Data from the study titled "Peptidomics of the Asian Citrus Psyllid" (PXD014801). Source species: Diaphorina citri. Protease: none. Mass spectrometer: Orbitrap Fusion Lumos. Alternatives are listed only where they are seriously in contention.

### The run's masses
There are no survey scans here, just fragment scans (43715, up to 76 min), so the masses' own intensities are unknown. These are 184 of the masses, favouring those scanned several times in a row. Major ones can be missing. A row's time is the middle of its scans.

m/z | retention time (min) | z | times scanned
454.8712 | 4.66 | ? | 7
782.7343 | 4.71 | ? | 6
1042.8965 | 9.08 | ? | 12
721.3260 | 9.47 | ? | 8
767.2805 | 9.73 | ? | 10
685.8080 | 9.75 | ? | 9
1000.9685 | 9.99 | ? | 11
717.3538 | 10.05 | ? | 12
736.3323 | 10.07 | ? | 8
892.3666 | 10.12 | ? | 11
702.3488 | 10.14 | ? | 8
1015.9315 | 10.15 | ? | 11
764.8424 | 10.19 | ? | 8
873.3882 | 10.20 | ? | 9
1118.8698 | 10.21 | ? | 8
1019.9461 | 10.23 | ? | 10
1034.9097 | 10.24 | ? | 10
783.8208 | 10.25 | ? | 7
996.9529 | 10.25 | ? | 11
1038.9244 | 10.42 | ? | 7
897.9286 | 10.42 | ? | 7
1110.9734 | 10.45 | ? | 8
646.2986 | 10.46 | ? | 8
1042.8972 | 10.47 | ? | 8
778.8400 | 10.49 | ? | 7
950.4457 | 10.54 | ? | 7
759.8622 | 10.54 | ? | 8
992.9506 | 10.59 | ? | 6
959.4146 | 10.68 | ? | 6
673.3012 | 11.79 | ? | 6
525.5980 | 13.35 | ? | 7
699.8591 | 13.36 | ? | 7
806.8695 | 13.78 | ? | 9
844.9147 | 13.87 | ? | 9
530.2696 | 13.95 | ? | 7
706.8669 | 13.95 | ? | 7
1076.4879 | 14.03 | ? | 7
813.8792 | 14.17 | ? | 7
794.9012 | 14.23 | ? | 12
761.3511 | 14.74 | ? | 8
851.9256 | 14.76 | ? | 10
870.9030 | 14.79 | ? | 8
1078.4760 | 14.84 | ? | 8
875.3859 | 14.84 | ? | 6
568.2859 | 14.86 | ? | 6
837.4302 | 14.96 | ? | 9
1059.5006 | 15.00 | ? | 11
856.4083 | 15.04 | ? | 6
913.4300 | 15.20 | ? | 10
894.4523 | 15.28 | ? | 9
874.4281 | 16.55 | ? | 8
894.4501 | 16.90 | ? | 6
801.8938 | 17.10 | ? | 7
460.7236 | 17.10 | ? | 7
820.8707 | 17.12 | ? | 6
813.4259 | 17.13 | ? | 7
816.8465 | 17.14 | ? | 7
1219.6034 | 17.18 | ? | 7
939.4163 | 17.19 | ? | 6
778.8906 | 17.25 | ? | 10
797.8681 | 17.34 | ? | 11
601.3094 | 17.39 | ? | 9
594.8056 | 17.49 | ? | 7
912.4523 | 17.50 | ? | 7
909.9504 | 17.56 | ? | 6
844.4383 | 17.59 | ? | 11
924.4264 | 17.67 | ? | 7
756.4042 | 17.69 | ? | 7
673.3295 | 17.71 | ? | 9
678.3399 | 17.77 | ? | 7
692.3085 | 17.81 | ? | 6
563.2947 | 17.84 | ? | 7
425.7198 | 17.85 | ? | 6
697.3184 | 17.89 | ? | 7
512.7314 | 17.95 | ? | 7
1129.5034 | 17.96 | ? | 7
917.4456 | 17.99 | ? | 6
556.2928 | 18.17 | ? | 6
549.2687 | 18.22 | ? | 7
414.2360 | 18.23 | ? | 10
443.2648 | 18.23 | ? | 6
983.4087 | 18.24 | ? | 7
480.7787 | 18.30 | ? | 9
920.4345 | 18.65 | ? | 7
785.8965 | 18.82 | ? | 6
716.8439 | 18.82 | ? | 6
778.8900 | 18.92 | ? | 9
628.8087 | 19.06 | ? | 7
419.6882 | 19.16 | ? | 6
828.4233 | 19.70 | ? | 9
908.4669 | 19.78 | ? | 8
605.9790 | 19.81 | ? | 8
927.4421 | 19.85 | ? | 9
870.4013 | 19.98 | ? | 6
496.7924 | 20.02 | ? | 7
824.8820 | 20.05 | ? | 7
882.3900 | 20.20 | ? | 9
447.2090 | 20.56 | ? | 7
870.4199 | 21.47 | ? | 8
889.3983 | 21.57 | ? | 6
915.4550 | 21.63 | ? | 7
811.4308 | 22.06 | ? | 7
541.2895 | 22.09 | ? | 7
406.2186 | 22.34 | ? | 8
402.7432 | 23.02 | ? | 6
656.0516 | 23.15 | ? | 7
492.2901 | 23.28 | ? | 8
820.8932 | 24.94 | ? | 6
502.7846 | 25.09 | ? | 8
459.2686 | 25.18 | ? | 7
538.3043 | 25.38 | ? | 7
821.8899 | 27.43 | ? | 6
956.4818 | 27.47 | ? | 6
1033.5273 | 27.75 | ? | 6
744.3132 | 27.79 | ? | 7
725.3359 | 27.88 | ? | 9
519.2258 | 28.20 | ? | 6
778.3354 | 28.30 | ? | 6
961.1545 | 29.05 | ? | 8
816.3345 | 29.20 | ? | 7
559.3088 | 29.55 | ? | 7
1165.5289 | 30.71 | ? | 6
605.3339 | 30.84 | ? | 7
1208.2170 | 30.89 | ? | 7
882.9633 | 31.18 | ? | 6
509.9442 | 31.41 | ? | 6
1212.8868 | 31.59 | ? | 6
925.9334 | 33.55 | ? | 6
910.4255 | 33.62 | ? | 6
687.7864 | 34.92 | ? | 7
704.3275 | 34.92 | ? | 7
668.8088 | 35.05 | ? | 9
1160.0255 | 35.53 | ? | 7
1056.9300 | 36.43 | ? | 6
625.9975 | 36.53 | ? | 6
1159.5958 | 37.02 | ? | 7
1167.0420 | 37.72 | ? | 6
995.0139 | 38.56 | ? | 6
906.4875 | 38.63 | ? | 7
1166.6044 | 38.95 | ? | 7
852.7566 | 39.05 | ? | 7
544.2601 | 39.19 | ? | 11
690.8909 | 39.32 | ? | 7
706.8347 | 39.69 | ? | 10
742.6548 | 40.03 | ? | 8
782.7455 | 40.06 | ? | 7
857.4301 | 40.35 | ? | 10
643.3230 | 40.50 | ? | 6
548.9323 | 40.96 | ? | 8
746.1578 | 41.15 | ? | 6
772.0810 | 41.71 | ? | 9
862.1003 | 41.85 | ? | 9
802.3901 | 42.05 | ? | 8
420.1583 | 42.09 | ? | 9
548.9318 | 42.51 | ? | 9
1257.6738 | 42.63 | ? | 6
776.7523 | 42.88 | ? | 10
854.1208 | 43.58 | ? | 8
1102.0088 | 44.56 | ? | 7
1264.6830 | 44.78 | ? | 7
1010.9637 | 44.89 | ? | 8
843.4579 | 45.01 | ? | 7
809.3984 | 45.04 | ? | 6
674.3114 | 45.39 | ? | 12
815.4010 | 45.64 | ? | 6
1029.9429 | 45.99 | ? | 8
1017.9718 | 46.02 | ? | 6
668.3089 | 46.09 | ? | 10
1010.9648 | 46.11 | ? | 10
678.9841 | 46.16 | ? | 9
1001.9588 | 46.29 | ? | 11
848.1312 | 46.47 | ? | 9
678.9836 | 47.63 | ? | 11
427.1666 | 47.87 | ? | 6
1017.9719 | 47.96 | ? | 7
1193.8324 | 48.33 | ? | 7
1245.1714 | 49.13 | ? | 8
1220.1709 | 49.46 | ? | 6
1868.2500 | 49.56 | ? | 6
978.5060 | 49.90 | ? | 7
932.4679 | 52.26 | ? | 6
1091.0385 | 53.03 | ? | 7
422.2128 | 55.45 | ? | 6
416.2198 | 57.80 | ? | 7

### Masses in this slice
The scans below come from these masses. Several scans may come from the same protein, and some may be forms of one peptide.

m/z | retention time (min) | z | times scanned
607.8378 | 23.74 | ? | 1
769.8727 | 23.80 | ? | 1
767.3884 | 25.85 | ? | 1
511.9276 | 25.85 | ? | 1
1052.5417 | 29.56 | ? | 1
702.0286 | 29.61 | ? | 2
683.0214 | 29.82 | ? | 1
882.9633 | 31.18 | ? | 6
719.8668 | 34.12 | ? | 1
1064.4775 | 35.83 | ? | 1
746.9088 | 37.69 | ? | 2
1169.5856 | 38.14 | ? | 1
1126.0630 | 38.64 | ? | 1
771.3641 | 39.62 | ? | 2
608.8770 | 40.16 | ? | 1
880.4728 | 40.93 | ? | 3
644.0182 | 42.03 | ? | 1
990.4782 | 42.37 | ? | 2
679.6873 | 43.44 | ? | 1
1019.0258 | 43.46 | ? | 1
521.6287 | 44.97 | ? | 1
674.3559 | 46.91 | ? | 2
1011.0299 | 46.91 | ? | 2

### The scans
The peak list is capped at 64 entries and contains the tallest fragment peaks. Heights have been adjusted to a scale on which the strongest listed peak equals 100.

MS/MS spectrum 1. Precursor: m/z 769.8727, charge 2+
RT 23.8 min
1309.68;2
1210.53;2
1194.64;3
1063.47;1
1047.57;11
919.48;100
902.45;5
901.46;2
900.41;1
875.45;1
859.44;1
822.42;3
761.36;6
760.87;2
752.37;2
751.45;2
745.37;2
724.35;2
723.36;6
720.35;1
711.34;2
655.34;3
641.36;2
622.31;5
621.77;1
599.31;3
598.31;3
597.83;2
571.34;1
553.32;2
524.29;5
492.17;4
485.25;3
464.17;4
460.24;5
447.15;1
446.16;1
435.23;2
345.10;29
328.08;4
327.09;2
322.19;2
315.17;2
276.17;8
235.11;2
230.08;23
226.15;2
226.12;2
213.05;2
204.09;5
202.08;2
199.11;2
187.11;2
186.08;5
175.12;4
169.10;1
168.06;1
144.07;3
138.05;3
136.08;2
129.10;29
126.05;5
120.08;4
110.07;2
Fragment assignments: 110.07 is imm H, 120.08 is imm F, 136.08 is imm Y, 175.12 is y1+, 202.08 is a2+, 213.05 is b2-NH3+, 226.15 is KP internal, 230.08 is b2+, 276.17 is FK internal, 322.19 is y2+, 327.09 is b3-H2O+, 328.08 is b3-NH3+, 345.10 is b3+, 435.23 is PVTH internal, 460.24 is y7++, 464.17 is a4+, 485.25 is y3+, 492.17 is b4+, 524.29 is y8++, 597.83 is y9++, 622.31 is y4+, 655.34 is y10++, 723.36 is y5+, 745.37 is PVTHYF internal, 760.87 is precursor-H2O++, 761.36 is precursor-NH3++, 822.42 is y6+, 900.41 is b8-NH3+, 901.46 is y7-H2O+, 902.45 is y7-NH3+, 919.48 is y7+, 1047.57 is y8+, 1194.64 is y9+
Candidate sequences: {"NDDFKPVTHYFR": 0.99}

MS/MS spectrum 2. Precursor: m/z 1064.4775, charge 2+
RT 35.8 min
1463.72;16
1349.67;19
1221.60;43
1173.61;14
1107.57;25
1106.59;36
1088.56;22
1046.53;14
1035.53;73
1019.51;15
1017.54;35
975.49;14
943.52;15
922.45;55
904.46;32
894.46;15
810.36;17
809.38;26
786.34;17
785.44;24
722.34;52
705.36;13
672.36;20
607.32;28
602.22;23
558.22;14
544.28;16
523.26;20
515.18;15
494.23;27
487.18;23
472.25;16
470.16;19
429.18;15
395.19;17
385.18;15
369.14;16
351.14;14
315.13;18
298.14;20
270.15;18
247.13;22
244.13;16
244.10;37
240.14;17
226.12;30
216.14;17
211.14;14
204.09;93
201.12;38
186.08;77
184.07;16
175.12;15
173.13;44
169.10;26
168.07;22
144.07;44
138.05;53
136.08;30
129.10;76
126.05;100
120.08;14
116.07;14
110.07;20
Fragment assignments: 136.08 is imm Y, 247.13 is y2+, 315.13 is ADQ internal, 429.18 is ADQN internal, 472.25 is KDLD internal, 487.18 is DQNE internal, 494.23 is b4+, 607.32 is b5+, 722.34 is b6+, 809.38 is b7+, 894.46 is a8+, 904.46 is b8-H2O+, 922.45 is b8+, 1017.54 is b9-H2O+, 1035.53 is b9+, 1088.56 is b10-H2O+, 1106.59 is b10+, 1221.60 is b11+, 1349.67 is b12+, 1463.72 is b13+
Candidate sequences: {"YSKDLDSLLADQNEDSSID": 0.99}

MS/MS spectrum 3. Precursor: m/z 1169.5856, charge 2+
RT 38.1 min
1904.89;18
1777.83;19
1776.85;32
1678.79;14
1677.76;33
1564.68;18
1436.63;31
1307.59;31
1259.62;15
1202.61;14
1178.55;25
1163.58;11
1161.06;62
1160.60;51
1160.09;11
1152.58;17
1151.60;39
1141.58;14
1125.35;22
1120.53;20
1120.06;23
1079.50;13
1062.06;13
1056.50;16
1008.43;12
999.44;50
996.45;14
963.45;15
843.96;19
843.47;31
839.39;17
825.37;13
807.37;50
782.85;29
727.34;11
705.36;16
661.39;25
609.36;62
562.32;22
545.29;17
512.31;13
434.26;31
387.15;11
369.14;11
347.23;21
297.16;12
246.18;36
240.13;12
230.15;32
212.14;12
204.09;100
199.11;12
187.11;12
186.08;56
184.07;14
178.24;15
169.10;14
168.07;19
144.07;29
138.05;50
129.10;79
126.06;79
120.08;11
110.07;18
Fragment assignments: 246.18 is y2+, 347.23 is y3+, 369.14 is EEQ-H2O internal, 387.15 is EEQ internal, 434.26 is y4+, 545.29 is y5-NH3+, 562.32 is y5+, 661.39 is y6+, 782.85 is b14++, 839.39 is b15++, 843.47 is y15++, 996.45 is b18++, 1008.43 is b9+, 1160.60 is y10+, 1161.06 is precursor-NH3++, 1178.55 is b11+, 1307.59 is b12+, 1436.63 is b13+, 1564.68 is b14+, 1677.76 is b15+, 1776.85 is b16+, 1904.89 is b17+
Candidate sequences: {"SESAYDAQRAVEEQIVQSTKV": 0.99}

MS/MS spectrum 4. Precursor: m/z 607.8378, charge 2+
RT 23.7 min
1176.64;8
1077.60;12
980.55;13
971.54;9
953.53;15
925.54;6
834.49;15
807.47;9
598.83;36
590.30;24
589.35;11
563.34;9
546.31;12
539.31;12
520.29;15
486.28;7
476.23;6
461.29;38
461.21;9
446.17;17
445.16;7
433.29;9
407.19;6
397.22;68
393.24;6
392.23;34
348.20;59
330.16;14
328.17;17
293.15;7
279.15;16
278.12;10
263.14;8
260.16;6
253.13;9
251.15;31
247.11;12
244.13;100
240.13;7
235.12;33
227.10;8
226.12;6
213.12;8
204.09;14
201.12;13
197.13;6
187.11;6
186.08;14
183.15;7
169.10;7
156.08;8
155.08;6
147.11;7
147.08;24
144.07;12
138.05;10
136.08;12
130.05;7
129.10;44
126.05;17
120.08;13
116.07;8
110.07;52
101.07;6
Fragment assignments: 101.07 is imm Q, 110.07 is imm H, 130.05 is y1-NH3+, 147.08 is y1+, 226.12 is y2-H2O+, 227.10 is y2-NH3+, 235.12 is b2+, 244.13 is y2+, 446.17 is b5-NH3+, 486.28 is b10++, 539.31 is y11++, 598.83 is precursor-H2O++, 953.53 is b10-H2O+, 971.54 is b10+, 980.55 is y10+, 1077.60 is y11+
Candidate sequences: {"HPGNGKIGPLPQ": 0.90}

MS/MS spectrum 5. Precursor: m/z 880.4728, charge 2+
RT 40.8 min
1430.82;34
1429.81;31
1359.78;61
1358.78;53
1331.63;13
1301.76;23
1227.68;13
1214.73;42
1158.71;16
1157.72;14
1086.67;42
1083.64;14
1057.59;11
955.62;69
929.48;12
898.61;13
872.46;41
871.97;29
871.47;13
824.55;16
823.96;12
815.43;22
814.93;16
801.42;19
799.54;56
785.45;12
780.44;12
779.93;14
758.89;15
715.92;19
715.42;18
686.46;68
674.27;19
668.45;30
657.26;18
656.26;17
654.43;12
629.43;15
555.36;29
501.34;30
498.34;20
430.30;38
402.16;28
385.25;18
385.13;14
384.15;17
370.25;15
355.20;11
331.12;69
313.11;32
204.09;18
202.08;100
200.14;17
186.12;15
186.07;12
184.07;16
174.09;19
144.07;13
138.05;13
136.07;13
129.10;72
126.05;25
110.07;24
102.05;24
Fragment assignments: 102.05 is imm E, 174.09 is a2+, 184.07 is b2-H2O+, 186.12 is GK internal, 200.14 is KA internal, 202.08 is b2+, 313.11 is b3-H2O+, 331.12 is b3+, 370.25 is LGKA internal, 384.15 is b4-H2O+, 385.13 is b4-NH3+, 385.25 is GKAK internal, 402.16 is b4+, 430.30 is y4+, 501.34 is y5+, 629.43 is y6+, 656.26 is b8-H2O+, 674.27 is b8+, 686.46 is y7+, 715.42 is y16++, 715.92 is y16++ M+1, 779.93 is y17++, 799.54 is y8+, 814.93 is b18++, 815.43 is b18++ M+1, 871.47 is precursor-H2O++, 871.97 is precursor-NH3++, 872.46 is precursor-NH3++ M+1, 898.61 is y9+, 955.62 is y10+, 1086.67 is y11+, 1157.72 is y12+, 1158.71 is y12+ M+1, 1214.73 is y13+, 1301.76 is y14+, 1358.78 is y15+, 1359.78 is y15+ M+1, 1429.81 is y16+, 1430.82 is y16+ M+1
Candidate sequences: {"NSEAGSGAMGVLGKAKGLL": 0.99}

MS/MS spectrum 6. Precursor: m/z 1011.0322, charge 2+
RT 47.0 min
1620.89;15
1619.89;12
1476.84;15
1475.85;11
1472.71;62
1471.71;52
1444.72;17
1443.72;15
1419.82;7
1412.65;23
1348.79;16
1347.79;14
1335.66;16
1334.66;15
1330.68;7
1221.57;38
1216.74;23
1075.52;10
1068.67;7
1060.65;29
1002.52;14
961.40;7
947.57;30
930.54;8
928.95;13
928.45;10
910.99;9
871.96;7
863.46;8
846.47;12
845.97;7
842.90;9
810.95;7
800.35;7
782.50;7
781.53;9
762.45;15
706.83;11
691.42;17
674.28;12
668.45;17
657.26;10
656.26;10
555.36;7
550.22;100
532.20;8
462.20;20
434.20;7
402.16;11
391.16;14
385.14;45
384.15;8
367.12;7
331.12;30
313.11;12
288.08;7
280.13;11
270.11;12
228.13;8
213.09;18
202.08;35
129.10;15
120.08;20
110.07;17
Relative to scan 5, the neutral mass is about 261.12 Da heavier. Shared peaks include scan 5's b2+, b3+, b4+ and b8+. Shifted by that mass: that scan's y4+ to 691.42 (y6+ here), y5+ to 762.45 (y7+ here), y7+ to 947.57 (y9+ here), y8+ to 1060.65 (y10+ here), y10+ to 1216.74 (y12+ here).
Fragment assignments: 120.08 is imm F, 202.08 is b2+, 280.13 is y2+, 313.11 is b3-H2O+, 331.12 is b3+, 384.15 is b4-H2O+, 385.14 is b4-NH3+, 402.16 is b4+, 656.26 is b8-H2O+, 657.26 is b8-NH3+, 674.28 is b8+, 691.42 is y6+, 762.45 is y7+, 845.97 is y18++, 846.47 is y18++ M+1, 930.54 is y9-NH3+, 947.57 is y9+, 961.40 is b11+, 1002.52 is precursor-NH3++, 1060.65 is y10+, 1216.74 is y12+, 1347.79 is y13+, 1348.79 is y13+ M+1, 1475.85 is y15+, 1476.84 is y15+ M+1, 1619.89 is y17+, 1620.89 is y17+ M+1
Candidate sequences: {"NSEAGSGAMGVLGKAKGLLNF": 0.99}
Further peaks fit a co-eluting peptide: DAFGAFPPRFDLHPDGDF/2 at m/z 1010.96, with 391.16 is b4+, 462.20 is b5+, 550.22 is y5+, 1221.57 is b11+, 1334.66 is b12+, 1412.65 is y12+, 1471.71 is b13+

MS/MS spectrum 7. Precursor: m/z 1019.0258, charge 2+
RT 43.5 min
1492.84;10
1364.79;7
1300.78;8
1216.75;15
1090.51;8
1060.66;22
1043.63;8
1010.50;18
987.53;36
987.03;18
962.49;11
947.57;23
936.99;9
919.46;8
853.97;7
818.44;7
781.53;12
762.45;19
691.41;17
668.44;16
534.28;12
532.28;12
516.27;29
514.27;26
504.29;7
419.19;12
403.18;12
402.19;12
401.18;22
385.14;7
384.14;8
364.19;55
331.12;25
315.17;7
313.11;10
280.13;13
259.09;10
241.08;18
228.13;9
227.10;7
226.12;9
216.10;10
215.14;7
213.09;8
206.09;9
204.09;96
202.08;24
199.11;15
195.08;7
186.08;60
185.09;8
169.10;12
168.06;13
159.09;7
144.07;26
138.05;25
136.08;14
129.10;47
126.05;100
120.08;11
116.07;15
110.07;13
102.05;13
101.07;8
Against scan 6, the neutral mass is about 15.99 Da heavier. The peaks in common include scan 6's b2+, b3+, y2+, y6+, y7+, y9+, y10+ and y12+. Moved by the same mass, divided by the ion's charge: that scan's y18++ to 853.97.
Fragment assignments: 102.05 is imm E, 120.08 is imm F, 202.08 is b2+, 216.10 is AGS internal, 280.13 is y2+, 313.11 is b3-H2O+, 331.12 is b3+, 384.14 is b4-H2O+, 385.14 is b4-NH3+, 691.41 is y6+, 762.45 is y7+, 818.44 is y17++, 853.97 is y18++, 947.57 is y9+, 987.03 is precursor-CH4SO++, 987.53 is precursor-CH4SO++ M+1, 1010.50 is precursor-NH3++, 1043.63 is y10-NH3+, 1060.66 is y10+, 1216.75 is y12+
Candidate sequences: {"NSEAGSGAM[Oxidation]GVLGKAKGLLNF": 0.90}

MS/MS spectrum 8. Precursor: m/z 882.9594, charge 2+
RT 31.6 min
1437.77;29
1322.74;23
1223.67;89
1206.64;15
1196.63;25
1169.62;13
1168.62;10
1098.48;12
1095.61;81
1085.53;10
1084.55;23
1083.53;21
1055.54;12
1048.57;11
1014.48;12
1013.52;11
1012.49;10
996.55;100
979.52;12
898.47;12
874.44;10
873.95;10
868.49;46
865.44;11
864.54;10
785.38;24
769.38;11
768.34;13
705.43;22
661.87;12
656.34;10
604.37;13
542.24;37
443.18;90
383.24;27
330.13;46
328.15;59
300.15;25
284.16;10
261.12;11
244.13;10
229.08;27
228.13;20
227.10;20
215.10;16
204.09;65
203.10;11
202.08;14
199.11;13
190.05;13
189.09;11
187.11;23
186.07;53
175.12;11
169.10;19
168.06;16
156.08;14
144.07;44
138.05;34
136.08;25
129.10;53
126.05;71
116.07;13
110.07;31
Fragment assignments: 136.08 is imm Y, 175.12 is y1+, 187.11 is DV-CO internal, 203.10 is TT internal, 215.10 is DV internal, 228.13 is VQ internal, 229.08 is b2+, 300.15 is a3+, 328.15 is b3+, 330.13 is DVD internal, 443.18 is b4+, 542.24 is b5+, 604.37 is y5+, 661.87 is y11++, 705.43 is y6+, 868.49 is y7+, 873.95 is precursor-H2O++, 874.44 is precursor-NH3++, 979.52 is y8-NH3+, 996.55 is y8+, 1095.61 is y9+, 1206.64 is y10-NH3+, 1223.67 is y10+, 1322.74 is y11+, 1437.77 is y12+
Candidate sequences: {"[Acetyl]-ADVDVQVQYTTTKVR": 0.99}
Further peaks fit a co-eluting peptide: ARLDEAEINAINSGGAY/2 at m/z 882.43, with 656.34 is b6+, 785.38 is b7+, 898.47 is b8+, 1196.63 is b11+

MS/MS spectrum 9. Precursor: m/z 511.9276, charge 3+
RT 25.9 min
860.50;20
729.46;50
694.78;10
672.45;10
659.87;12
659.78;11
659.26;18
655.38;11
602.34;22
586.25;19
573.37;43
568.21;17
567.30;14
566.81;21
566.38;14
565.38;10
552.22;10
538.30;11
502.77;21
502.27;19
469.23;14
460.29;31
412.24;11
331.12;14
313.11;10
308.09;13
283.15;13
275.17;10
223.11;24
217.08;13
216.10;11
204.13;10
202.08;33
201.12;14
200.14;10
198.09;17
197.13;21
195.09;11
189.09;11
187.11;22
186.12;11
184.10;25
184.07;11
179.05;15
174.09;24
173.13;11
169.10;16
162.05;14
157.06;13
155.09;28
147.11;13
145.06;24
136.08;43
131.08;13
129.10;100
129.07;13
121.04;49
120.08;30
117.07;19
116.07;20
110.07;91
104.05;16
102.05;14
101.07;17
Against scan 5, this peptide measures about 226.17 Da lighter. Recurring here: that scan's b2+ and b3+. Moved by the same mass: that scan's y4+ to 204.13 (y2+ here), y5+ to 275.17 (y3+ here), y7+ to 460.29 (y5+ here), y8+ to 573.37 (y6+ here), y9+ to 672.45 (y7+ here).
Fragment assignments: 102.05 is imm E, 104.05 is imm M, 174.09 is a2+, 184.07 is b2-H2O+, 186.12 is y2-H2O+, 187.11 is y2-NH3+, 198.09 is AGS-H2O internal, 202.08 is b2+, 204.13 is y2+, 216.10 is AGS internal, 275.17 is y3+, 313.11 is b3-H2O+, 331.12 is b3+, 460.29 is y5+, 538.30 is y12++, 566.81 is y13++, 573.37 is y6+, 602.34 is y14++, 672.45 is y7+, 729.46 is y8+, 860.50 is y9+
Candidate sequences: {"NSEAGSGAMGVLGKAKG": 0.99}

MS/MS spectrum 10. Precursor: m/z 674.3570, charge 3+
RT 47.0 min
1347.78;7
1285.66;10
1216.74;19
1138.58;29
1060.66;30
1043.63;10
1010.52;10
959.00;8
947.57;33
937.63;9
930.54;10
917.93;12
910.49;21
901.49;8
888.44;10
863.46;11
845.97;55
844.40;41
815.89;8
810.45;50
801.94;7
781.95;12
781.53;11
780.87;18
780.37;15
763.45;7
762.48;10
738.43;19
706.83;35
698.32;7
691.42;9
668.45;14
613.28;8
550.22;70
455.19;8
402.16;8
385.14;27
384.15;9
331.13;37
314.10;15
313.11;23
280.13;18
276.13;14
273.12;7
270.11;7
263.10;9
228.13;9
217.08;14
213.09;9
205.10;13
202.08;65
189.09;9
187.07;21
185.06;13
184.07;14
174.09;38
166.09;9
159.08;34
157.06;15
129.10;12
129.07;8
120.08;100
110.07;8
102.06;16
Same neutral mass as scan 6, at another charge and at about the same time. Shared peaks include that scan's b4+, y2+, y6+, y9+, y10+, y12+, y13+ and y18++.
Fragment assignments: 102.06 is imm E, 120.08 is imm F, 129.07 is AG internal, 166.09 is y1+, 174.09 is a2+, 184.07 is b2-H2O+, 185.06 is b2-NH3+, 189.09 is SE-CO internal, 202.08 is b2+, 217.08 is SE internal, 228.13 is LN internal, 263.10 is y2-NH3+, 273.12 is AGSG internal, 280.13 is y2+, 313.11 is b3-H2O+, 314.10 is b3-NH3+, 331.13 is b3+, 384.15 is b4-H2O+, 385.14 is b4-NH3+, 402.16 is b4+, 691.42 is y6+, 738.43 is y15++, 781.95 is y16++, 801.94 is y17-NH3++, 810.45 is y17++, 845.97 is y18++, 901.49 is y19-H2O++, 910.49 is y19++, 930.54 is y9-NH3+, 947.57 is y9+, 1043.63 is y10-NH3+, 1060.66 is y10+, 1216.74 is y12+, 1347.78 is y13+
Candidate sequences: {"NSEAGSGAMGVLGKAKGLLNF": 0.99}

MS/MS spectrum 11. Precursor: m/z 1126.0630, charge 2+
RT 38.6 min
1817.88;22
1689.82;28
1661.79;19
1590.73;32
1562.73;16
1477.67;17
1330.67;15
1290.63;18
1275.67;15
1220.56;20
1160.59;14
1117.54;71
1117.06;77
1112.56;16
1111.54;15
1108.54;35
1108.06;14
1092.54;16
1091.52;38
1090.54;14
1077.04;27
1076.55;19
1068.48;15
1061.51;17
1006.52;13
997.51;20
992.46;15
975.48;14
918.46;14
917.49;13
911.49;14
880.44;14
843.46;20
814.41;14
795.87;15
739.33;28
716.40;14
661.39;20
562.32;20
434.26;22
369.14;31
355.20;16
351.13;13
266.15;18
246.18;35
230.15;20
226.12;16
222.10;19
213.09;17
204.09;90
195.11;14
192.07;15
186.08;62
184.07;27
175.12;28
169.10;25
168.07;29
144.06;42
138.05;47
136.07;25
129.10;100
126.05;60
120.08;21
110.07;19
Relative to scan 3, the neutral mass is about 87.05 Da lighter. The peaks in common include that scan's y2+, y4+, y5+, y6+ and y15++. Shifted by that mass, divided by the ion's charge: scan 3's b11+ to 1091.52 (b10+ here), b12+ to 1220.56 (b11+ here), b14+ to 1477.67 (b13+ here), b14++ to 739.33 (b13++ here), b15+ to 1590.73 (b14+ here).
Fragment assignments: 136.07 is imm Y, 246.18 is y2+, 434.26 is y4+, 562.32 is y5+, 661.39 is y6+, 739.33 is b13++, 795.87 is b14++, 843.46 is y15++, 992.46 is b9+, 1091.52 is b10+, 1117.06 is precursor-H2O++, 1117.54 is precursor-NH3++, 1220.56 is b11+, 1477.67 is b13+, 1590.73 is b14+, 1689.82 is b15+, 1817.88 is b16+
Candidate sequences: {"ESAYDAQRAVEEQIVQSTKV": 0.90}

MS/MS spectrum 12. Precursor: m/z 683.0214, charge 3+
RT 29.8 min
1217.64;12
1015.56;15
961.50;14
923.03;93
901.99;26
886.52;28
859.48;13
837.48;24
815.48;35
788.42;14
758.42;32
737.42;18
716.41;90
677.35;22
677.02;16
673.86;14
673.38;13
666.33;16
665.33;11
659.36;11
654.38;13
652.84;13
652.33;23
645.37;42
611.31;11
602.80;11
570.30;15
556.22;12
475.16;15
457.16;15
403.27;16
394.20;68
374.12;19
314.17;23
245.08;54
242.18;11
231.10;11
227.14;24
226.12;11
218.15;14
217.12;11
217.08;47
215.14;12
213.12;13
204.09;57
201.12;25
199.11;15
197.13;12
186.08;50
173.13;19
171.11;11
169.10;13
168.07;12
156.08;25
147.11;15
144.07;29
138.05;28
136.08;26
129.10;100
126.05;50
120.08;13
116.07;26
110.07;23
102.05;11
Fragment assignments: 102.05 is imm E, 129.10 is y1-H2O+, 147.11 is y1+, 201.12 is y2-NH3+, 217.08 is a2+, 218.15 is y2+, 245.08 is b2+, 374.12 is b3+, 403.27 is y4+, 457.16 is b4-H2O+, 475.16 is b4+, 556.22 is b5-H2O+, 645.37 is y6+, 666.33 is b12++, 677.02 is precursor-H2O+++, 677.35 is precursor-NH3+++, 716.41 is y7+, 737.42 is y14++, 815.48 is y8+, 837.48 is y16++, 886.52 is y9+, 901.99 is y17++, 1015.56 is y10+, 1217.64 is y12+
Candidate sequences: {"DEETVKKAMEAVANQGKAK": 0.99}

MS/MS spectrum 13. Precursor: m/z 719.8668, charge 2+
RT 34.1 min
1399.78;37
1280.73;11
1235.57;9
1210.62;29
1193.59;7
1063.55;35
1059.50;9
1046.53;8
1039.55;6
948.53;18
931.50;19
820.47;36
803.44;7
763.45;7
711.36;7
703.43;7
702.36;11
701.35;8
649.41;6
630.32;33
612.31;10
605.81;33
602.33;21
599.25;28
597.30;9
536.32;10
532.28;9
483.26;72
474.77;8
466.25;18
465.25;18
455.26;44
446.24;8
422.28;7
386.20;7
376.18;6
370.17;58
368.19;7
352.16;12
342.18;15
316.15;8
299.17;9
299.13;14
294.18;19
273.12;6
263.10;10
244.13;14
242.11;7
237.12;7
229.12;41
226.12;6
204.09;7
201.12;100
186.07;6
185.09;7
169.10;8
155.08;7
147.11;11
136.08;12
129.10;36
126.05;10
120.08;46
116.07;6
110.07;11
Fragment assignments: 120.08 is imm F, 129.10 is y1-H2O+, 147.11 is y1+, 201.12 is a2+, 229.12 is b2+, 263.10 is FD internal, 294.18 is y2+, 342.18 is NLN internal, 376.18 is b3+, 422.28 is y3+, 466.25 is y8-NH3++, 474.77 is y8++, 532.28 is y9++, 536.32 is y4+, 597.30 is y10-NH3++, 605.81 is y10++, 649.41 is y5+, 711.36 is precursor-NH3++, 763.45 is y6+, 803.44 is y7-NH3+, 820.47 is y7+, 931.50 is y8-NH3+, 948.53 is y8+, 1046.53 is y9-NH3+, 1063.55 is y9+, 1193.59 is y10-NH3+, 1210.62 is y10+
Candidate sequences: {"DIFDQGNLNKFK": 0.99}

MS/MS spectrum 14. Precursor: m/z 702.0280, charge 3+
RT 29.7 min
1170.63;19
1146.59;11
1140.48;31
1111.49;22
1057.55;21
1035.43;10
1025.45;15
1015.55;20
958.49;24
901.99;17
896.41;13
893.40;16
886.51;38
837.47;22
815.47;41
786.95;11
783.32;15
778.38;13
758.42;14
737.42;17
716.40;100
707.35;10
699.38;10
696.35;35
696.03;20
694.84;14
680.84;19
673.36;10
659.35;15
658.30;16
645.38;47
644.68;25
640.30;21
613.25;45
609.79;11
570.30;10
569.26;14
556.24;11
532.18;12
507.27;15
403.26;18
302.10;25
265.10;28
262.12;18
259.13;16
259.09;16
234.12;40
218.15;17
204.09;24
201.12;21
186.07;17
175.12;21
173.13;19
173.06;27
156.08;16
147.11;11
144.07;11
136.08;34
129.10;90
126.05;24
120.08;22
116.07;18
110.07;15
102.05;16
Compared with scan 12, the neutral mass is about 57.02 Da heavier. Recurring here: scan 12's y6+, y7+, y8+, y9+, y10+, y14++, y16++ and y17++. Moved by the same mass, divided by the ion's charge: that scan's b2+ to 302.10 (b3+ here), b4+ to 532.18 (b5+ here), b12++ to 694.84 (b13++ here).
Fragment assignments: 102.05 is imm E, 129.10 is y1-H2O+, 147.11 is y1+, 173.06 is b2+, 201.12 is y2-NH3+, 218.15 is y2+, 259.09 is EE internal, 302.10 is b3+, 403.26 is y4+, 532.18 is b5+, 609.79 is b11++, 613.25 is b6-H2O+, 644.68 is y18+++, 645.38 is y6+, 673.36 is y13++, 694.84 is b13++, 696.03 is precursor-H2O+++, 696.35 is precursor-NH3+++, 699.38 is y7-NH3+, 716.40 is y7+, 737.42 is y14++, 778.38 is b15-H2O++, 786.95 is y15++, 815.47 is y8+, 837.47 is y16++, 886.51 is y9+, 901.99 is y17++, 958.49 is b9+, 1015.55 is y10+, 1146.59 is y11+
Candidate sequences: {"GDEETVKKAMEAVANQGKAK": 0.99}

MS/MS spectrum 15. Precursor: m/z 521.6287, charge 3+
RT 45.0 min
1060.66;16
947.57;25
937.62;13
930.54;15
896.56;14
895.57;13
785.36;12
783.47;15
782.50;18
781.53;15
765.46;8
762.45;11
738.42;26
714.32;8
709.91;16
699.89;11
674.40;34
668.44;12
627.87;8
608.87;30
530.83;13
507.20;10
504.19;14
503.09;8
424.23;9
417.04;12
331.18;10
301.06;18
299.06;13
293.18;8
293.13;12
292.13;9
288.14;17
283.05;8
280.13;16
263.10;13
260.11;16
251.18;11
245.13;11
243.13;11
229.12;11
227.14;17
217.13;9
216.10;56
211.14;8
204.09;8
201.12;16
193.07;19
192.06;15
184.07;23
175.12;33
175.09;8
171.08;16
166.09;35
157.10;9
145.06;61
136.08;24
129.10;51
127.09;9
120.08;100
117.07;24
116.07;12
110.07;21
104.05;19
Compared with scan 10, this peptide measures about 458.18 Da lighter. Shared peaks include that scan's y1+, y2+, y9+, y10+ and y15++.
Fragment assignments: 104.05 is imm M, 117.07 is a2+, 120.08 is imm F, 129.10 is GV-CO internal, 145.06 is b2+, 157.10 is GV internal, 166.09 is y1+, 216.10 is b3+, 260.11 is GAM internal, 263.10 is y2-NH3+, 280.13 is y2+, 288.14 is MGV internal, 530.83 is y10++, 608.87 is y12++, 674.40 is y13++, 709.91 is y14++, 738.42 is y15++, 762.45 is y7+, 930.54 is y9-NH3+, 947.57 is y9+, 1060.66 is y10+
Candidate sequences: {"SGAMGVLGKAKGLLNF": 0.99}

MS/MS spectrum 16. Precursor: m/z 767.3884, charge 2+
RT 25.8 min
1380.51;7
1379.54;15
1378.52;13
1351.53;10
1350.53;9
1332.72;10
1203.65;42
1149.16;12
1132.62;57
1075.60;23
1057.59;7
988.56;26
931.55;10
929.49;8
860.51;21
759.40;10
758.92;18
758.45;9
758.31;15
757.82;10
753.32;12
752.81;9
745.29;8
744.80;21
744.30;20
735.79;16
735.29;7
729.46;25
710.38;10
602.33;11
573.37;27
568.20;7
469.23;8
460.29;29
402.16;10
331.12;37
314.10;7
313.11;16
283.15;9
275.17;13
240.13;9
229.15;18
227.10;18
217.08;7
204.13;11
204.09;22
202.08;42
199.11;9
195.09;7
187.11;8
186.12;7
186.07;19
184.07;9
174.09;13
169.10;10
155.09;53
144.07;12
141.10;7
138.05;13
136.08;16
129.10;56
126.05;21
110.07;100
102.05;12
The same neutral mass as scan 9, at another charge and at about the same time. Shared peaks include that scan's b3+, y2+, y3+, y5+, y6+, y8+, y9+ and y14++.
Fragment assignments: 102.05 is imm E, 174.09 is a2+, 184.07 is b2-H2O+, 186.12 is y2-H2O+, 187.11 is y2-NH3+, 202.08 is b2+, 204.13 is y2+, 217.08 is SE internal, 275.17 is y3+, 313.11 is b3-H2O+, 314.10 is b3-NH3+, 331.12 is b3+, 402.16 is b4+, 460.29 is y5+, 573.37 is y6+, 602.33 is y14++, 710.38 is y16++, 729.46 is y8+, 860.51 is y9+, 931.55 is y10+, 988.56 is y11+, 1057.59 is y12-H2O+, 1075.60 is y12+, 1132.62 is y13+, 1203.65 is y14+, 1332.72 is y15+
Candidate sequences: {"NSEAGSGAMGVLGKAKG": 0.99}

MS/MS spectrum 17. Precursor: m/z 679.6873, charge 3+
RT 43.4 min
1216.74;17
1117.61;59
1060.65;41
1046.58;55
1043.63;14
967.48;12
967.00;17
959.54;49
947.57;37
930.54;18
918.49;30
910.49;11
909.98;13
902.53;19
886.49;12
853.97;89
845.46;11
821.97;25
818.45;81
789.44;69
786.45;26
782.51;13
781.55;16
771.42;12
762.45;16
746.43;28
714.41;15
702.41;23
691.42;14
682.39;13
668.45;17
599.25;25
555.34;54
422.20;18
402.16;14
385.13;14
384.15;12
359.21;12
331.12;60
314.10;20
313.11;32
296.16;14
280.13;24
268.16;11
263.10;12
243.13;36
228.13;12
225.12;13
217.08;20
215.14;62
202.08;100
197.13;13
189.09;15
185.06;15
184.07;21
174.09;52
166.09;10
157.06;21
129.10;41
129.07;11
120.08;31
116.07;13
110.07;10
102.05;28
The same neutral mass as scan 7, in a different charge state and at about the same time. Shared peaks include scan 7's y2+, y6+, y7+, y9+, y10+, y12+, y17++ and y18++.
Fragment assignments: 102.05 is imm E, 120.08 is imm F, 129.07 is AG internal, 166.09 is y1+, 174.09 is a2+, 184.07 is b2-H2O+, 185.06 is b2-NH3+, 189.09 is SE-CO internal, 202.08 is b2+, 217.08 is SE internal, 228.13 is LN internal, 263.10 is y2-NH3+, 280.13 is y2+, 313.11 is b3-H2O+, 314.10 is b3-NH3+, 331.12 is b3+, 384.15 is b4-H2O+, 385.13 is b4-NH3+, 402.16 is b4+, 682.39 is y13++, 691.42 is y6+, 746.43 is y15++, 762.45 is y7+, 786.45 is y17-CH4SO++, 818.45 is y17++, 821.97 is y18-CH4SO++, 845.46 is y18-NH3++, 853.97 is y18++, 886.49 is y19-CH4SO++, 909.98 is y19-NH3++, 918.49 is y19++, 930.54 is y9-NH3+, 947.57 is y9+, 1043.63 is y10-NH3+, 1060.65 is y10+, 1216.74 is y12+
Candidate sequences: {"NSEAGSGAM[Oxidation]GVLGKAKGLLNF": 0.99}

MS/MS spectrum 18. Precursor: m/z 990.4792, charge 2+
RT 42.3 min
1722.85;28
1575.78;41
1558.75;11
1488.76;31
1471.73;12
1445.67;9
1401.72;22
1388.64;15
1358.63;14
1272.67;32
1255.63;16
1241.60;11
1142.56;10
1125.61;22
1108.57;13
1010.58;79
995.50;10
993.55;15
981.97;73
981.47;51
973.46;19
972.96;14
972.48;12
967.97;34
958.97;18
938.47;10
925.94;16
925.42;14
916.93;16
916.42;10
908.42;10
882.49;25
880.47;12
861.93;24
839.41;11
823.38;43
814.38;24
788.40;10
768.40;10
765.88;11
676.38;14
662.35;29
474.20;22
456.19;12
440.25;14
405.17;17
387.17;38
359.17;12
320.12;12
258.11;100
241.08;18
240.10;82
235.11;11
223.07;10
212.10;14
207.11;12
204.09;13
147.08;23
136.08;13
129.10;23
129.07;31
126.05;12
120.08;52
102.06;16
Fragment assignments: 102.06 is a1+, 120.08 is imm F, 136.08 is imm Y, 207.11 is FS-CO internal, 235.11 is FS internal, 240.10 is b2-H2O+, 241.08 is b2-NH3+, 258.11 is b2+, 320.12 is DFG internal, 387.17 is b3-H2O+, 405.17 is b3+, 474.20 is b4-H2O+, 765.88 is b12++, 788.40 is y13++, 814.38 is b13-H2O++, 823.38 is b13++, 861.93 is y14++, 882.49 is y7+, 916.42 is b15-H2O++, 925.42 is b15++, 981.47 is precursor-H2O++, 981.97 is precursor-NH3++, 993.55 is y8-NH3+, 1010.58 is y8+, 1108.57 is y9-NH3+, 1125.61 is y9+, 1272.67 is y10+, 1401.72 is y11+, 1471.73 is y12-NH3+, 1488.76 is y12+, 1558.75 is y13-NH3+, 1575.78 is y13+, 1722.85 is y14+
Candidate sequences: {"EQFSSEFDKRLYDFGI-[Amidated]": 0.99}

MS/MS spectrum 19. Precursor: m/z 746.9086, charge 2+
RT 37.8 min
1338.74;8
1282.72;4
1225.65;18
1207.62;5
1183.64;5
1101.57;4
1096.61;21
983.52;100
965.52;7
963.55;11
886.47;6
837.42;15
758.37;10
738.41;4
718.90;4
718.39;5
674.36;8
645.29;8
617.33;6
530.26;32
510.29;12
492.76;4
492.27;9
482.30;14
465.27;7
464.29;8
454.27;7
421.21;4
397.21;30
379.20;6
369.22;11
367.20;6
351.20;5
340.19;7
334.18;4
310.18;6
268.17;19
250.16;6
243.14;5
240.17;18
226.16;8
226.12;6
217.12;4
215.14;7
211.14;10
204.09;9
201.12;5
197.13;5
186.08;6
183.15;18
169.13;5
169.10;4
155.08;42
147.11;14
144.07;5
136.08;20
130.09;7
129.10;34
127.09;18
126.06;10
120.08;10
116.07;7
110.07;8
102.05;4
Fragment assignments: 102.05 is imm E, 127.09 is a2+, 129.10 is y1-H2O+, 130.09 is y1-NH3+, 136.08 is imm Y, 147.11 is y1+, 155.08 is b2+, 183.15 is PI-CO internal, 211.14 is PI internal, 215.14 is IE-CO internal, 226.16 is PK internal, 240.17 is a3+, 243.14 is IE internal, 250.16 is b3-H2O+, 268.17 is b3+, 310.18 is y2+, 340.19 is PIE internal, 367.20 is y3+, 369.22 is a4+, 379.20 is b4-H2O+, 397.21 is b4+, 454.27 is PKLD internal, 482.30 is a5+, 510.29 is b5+, 530.26 is y4+, 617.33 is PKLDY internal, 645.29 is y5+, 674.36 is PKLDYG internal, 718.39 is y12++, 758.37 is y6+, 886.47 is y7+, 963.55 is b9+, 965.52 is y8-H2O+, 983.52 is y8+, 1096.61 is y9+, 1183.64 is b11+, 1225.65 is y10+, 1338.74 is y11+
Candidate sequences: {"GPIELPKLDYGYK": 0.99}

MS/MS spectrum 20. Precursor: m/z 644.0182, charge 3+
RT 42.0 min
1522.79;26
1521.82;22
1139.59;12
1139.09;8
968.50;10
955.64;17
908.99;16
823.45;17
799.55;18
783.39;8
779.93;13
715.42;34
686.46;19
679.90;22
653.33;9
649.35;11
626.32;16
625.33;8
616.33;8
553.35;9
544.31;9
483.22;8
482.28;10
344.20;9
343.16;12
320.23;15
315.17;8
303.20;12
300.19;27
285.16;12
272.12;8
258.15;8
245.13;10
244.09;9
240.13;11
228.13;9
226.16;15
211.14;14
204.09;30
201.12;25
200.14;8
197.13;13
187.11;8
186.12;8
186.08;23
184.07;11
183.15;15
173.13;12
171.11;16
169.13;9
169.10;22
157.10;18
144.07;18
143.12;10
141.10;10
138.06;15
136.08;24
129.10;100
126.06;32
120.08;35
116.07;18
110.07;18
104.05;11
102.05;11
Against scan 5, the neutral mass is about 170.10 Da heavier. Shared peaks include that scan's y7+, y8+, y10+, y16++ and y17++.
Fragment assignments: 102.05 is imm E, 104.05 is imm M, 143.12 is a2+, 171.11 is b2+, 285.16 is b3+, 483.22 is b5-H2O+, 679.90 is y15++, 686.46 is y7+, 715.42 is y16++, 779.93 is y17++, 799.55 is y8+, 823.45 is y18++, 908.99 is y20++, 955.64 is y10+
Candidate sequences: {"LGNSEAGSGAMGVLGKAKGLL": 0.90}

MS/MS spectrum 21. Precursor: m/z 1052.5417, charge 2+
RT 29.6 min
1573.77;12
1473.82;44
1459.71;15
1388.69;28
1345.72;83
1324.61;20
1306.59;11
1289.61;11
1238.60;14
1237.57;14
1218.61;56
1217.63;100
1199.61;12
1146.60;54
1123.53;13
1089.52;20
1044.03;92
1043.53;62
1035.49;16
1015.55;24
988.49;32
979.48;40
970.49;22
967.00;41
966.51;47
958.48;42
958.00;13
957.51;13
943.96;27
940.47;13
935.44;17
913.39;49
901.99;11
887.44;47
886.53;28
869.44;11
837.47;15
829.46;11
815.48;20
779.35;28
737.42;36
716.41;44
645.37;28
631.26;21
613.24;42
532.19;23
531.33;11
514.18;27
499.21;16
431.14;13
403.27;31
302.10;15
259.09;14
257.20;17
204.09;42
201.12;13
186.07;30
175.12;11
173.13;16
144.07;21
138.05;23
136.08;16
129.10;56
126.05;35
Same neutral mass as scan 14, in a different charge state and at about the same time. Recurring here: scan 14's y7+, y8+, y9+, y10+, y11+, y14++, y16++ and y17++.
Fragment assignments: 129.10 is y1-H2O+, 201.12 is y2-NH3+, 257.20 is KK internal, 259.09 is EE internal, 302.10 is b3+, 403.27 is y4+, 431.14 is b4+, 514.18 is b5-H2O+, 531.33 is y5+, 532.19 is b5+, 613.24 is b6-H2O+, 631.26 is b6+, 645.37 is y6+, 716.41 is y7+, 737.42 is y14++, 815.48 is y8+, 837.47 is y16++, 869.44 is b8-H2O+, 886.53 is y9+, 887.44 is b8+, 901.99 is y17++, 935.44 is b18-NH3++, 940.47 is b9-H2O+, 943.96 is b18++, 957.51 is y18-H2O++, 958.00 is y18-NH3++, 958.48 is b9+, 966.51 is y18++, 970.49 is b19-H2O++, 979.48 is b19++, 1015.55 is y10+, 1043.53 is precursor-H2O++, 1044.03 is precursor-NH3++, 1089.52 is b10+, 1146.60 is y11+, 1199.61 is y12-H2O+, 1217.63 is y12+, 1289.61 is b12+, 1345.72 is y13+, 1388.69 is b13+, 1459.71 is b14+, 1473.82 is y14+, 1573.77 is b15+
Candidate sequences: {"GDEETVKKAMEAVANQGKAK": 0.99}

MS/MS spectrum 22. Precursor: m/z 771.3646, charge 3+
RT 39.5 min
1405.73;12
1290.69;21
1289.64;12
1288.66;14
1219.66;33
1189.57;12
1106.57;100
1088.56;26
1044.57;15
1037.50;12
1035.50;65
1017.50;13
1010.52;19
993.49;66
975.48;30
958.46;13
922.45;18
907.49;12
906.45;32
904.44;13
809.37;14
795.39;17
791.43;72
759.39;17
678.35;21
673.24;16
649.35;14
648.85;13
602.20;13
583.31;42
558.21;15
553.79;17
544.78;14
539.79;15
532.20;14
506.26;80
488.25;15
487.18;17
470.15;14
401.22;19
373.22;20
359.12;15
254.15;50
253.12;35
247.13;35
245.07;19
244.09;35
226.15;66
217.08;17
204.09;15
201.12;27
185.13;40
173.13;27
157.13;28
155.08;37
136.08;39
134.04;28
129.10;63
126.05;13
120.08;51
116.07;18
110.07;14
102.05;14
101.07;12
Against scan 2, the neutral mass is about 184.13 Da heavier. Shared peaks include that scan's y2+. Moved by the same mass: scan 2's b5+ to 791.43 (b7+ here), b6+ to 906.45 (b8+ here), b8+ to 1106.57 (b10+ here), b9+ to 1219.66 (b11+ here).
Fragment assignments: 101.07 is imm Q, 102.05 is imm E, 134.04 is y1+, 136.08 is imm Y, 157.13 is a2+, 185.13 is b2+, 247.13 is y2+, 359.12 is NED internal, 487.18 is DQNE internal, 488.25 is b9-H2O++, 544.78 is b10-H2O++, 553.79 is b10++, 678.35 is b6+, 791.43 is b7+, 906.45 is b8+, 975.48 is b9-H2O+, 993.49 is b9+, 1088.56 is b10-H2O+, 1106.57 is b10+, 1219.66 is b11+, 1290.69 is b12+
Candidate sequences: {"LAYSKDLDSLLADQNEDSSID": 0.99}

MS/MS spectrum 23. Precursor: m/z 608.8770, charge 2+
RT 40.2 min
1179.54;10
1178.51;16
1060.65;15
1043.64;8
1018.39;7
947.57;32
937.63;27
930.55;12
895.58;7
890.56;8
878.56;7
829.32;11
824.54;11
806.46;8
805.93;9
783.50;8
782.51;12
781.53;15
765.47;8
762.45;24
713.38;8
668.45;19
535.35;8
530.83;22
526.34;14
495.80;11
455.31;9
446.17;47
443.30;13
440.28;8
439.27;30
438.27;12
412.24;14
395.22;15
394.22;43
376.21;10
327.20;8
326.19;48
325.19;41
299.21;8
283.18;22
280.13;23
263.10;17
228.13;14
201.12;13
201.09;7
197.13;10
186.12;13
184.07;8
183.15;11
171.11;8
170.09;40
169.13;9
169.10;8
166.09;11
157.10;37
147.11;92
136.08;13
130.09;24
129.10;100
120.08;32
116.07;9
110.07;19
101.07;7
Relative to scan 15, the neutral mass is about 346.12 Da lighter. The peaks in common include that scan's y1+, y2+, y7+, y9+, y10+ and y10++.
Fragment assignments: 120.08 is imm F, 129.10 is a2+, 157.10 is b2+, 166.09 is y1+, 263.10 is y2-NH3+, 280.13 is y2+, 299.21 is a4+, 327.20 is b4+, 438.27 is b5-NH3+, 526.34 is b6+, 530.83 is y10++, 762.45 is y7+, 824.54 is b9+, 890.56 is y8+, 930.55 is y9-NH3+, 937.63 is b10+, 947.57 is y9+, 1043.64 is y10-NH3+, 1060.65 is y10+
Candidate sequences: {"GVLGKAKGLLNF": 0.99}

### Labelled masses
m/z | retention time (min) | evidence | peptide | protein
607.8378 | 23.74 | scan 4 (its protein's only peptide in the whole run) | HPGNGKIGPLPQ | Vegetative cell wall protein gp1-like (A0A1S3D9P3) (rests on one peptide)
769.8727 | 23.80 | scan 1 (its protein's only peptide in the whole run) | NDDFKPVTHYFR | hydroxyacylglutathione hydrolase (A0A3Q0J3M7) (rests on one peptide)
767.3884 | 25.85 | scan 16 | NSEAGSGAMGVLGKAKG | Uncharacterized protein LOC103507921 isoform X2 (A0A3Q0IVQ9)
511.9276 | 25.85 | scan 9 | NSEAGSGAMGVLGKAKG | Uncharacterized protein LOC103507921 isoform X2 (A0A3Q0IVQ9)
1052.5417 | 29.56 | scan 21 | GDEETVKKAMEAVANQGKAK | phosphoglycerate mutase (2,3-diphosphoglycerate-dependent) (A0A3Q0IUE3)
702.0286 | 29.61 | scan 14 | GDEETVKKAMEAVANQGKAK | phosphoglycerate mutase (2,3-diphosphoglycerate-dependent) (A0A3Q0IUE3)
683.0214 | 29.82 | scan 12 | DEETVKKAMEAVANQGKAK | phosphoglycerate mutase (2,3-diphosphoglycerate-dependent) (A0A3Q0IUE3)
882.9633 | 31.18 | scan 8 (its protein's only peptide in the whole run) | [Acetyl]-ADVDVQVQYTTTKVR | Four and a half LIM domains protein 2 isoform X1 (A0A1S3DUC8) (rests on one peptide)
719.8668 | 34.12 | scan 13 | DIFDQGNLNKFK | Aspartate, glycine, lysine and serine-rich protein (A0A3Q0IZR5)
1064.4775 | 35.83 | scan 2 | YSKDLDSLLADQNEDSSID | Allatostatins (A0A2U9PG55)
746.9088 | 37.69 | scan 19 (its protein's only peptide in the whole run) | GPIELPKLDYGYK | Superoxide dismutase (A0A1S3CW15) (rests on one peptide)
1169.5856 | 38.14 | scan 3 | SESAYDAQRAVEEQIVQSTKV | Aspartate, glycine, lysine and serine-rich protein (A0A3Q0IZR5)
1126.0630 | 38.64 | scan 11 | ESAYDAQRAVEEQIVQSTKV | Aspartate, glycine, lysine and serine-rich protein (A0A3Q0IZR5)
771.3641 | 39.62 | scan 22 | LAYSKDLDSLLADQNEDSSID | Allatostatins (A0A2U9PG55)
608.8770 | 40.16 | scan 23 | GVLGKAKGLLNF | Uncharacterized protein LOC103507921 isoform X2 (A0A3Q0IVQ9)
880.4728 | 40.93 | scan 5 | NSEAGSGAMGVLGKAKGLL | Uncharacterized protein LOC103507921 isoform X2 (A0A3Q0IVQ9)
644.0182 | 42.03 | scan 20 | LGNSEAGSGAMGVLGKAKGLL | Uncharacterized protein LOC103507921 isoform X2 (A0A3Q0IVQ9)
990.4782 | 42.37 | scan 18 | EQFSSEFDKRLYDFGI-[Amidated] | Allatostatins (A0A2U9PG55)
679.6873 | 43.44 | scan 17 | NSEAGSGAM[Oxidation]GVLGKAKGLLNF | Uncharacterized protein LOC103507921 isoform X2 (A0A3Q0IVQ9)
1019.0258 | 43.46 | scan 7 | NSEAGSGAM[Oxidation]GVLGKAKGLLNF | Uncharacterized protein LOC103507921 isoform X2 (A0A3Q0IVQ9)
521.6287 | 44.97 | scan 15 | SGAMGVLGKAKGLLNF | Uncharacterized protein LOC103507921 isoform X2 (A0A3Q0IVQ9)
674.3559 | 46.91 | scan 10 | NSEAGSGAMGVLGKAKGLLNF | Uncharacterized protein LOC103507921 isoform X2 (A0A3Q0IVQ9)
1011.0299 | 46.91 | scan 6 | NSEAGSGAMGVLGKAKGLLNF | Uncharacterized protein LOC103507921 isoform X2 (A0A3Q0IVQ9)

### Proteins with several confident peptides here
- Scans 2, 18 and 22: 3 peptides of Allatostatins (LOC103513243, A0A2U9PG55). These scans cover residues 22-37 and 78-98 of its 181 residues.
- Scans 3, 11 and 13: 3 peptides of Aspartate, glycine, lysine and serine-rich protein (LOC103512488, A0A3Q0IZR5). These scans cover residues 247-258 and 587-607 of its 643 residues.
- Scans 5, 6, 7, 9, 10, 15, 16, 17, 20 and 23: 6 peptides of Uncharacterized protein LOC103507921 isoform X2 (LOC103507921, A0A3Q0IVQ9). These scans cover residues 134-156 of its 156 residues.
- Scans 12, 14 and 21: 2 peptides of phosphoglycerate mutase (2,3-diphosphoglycerate-dependent) (LOC113467714, A0A3Q0IUE3). These scans cover residues 83-102 of its 102 residues.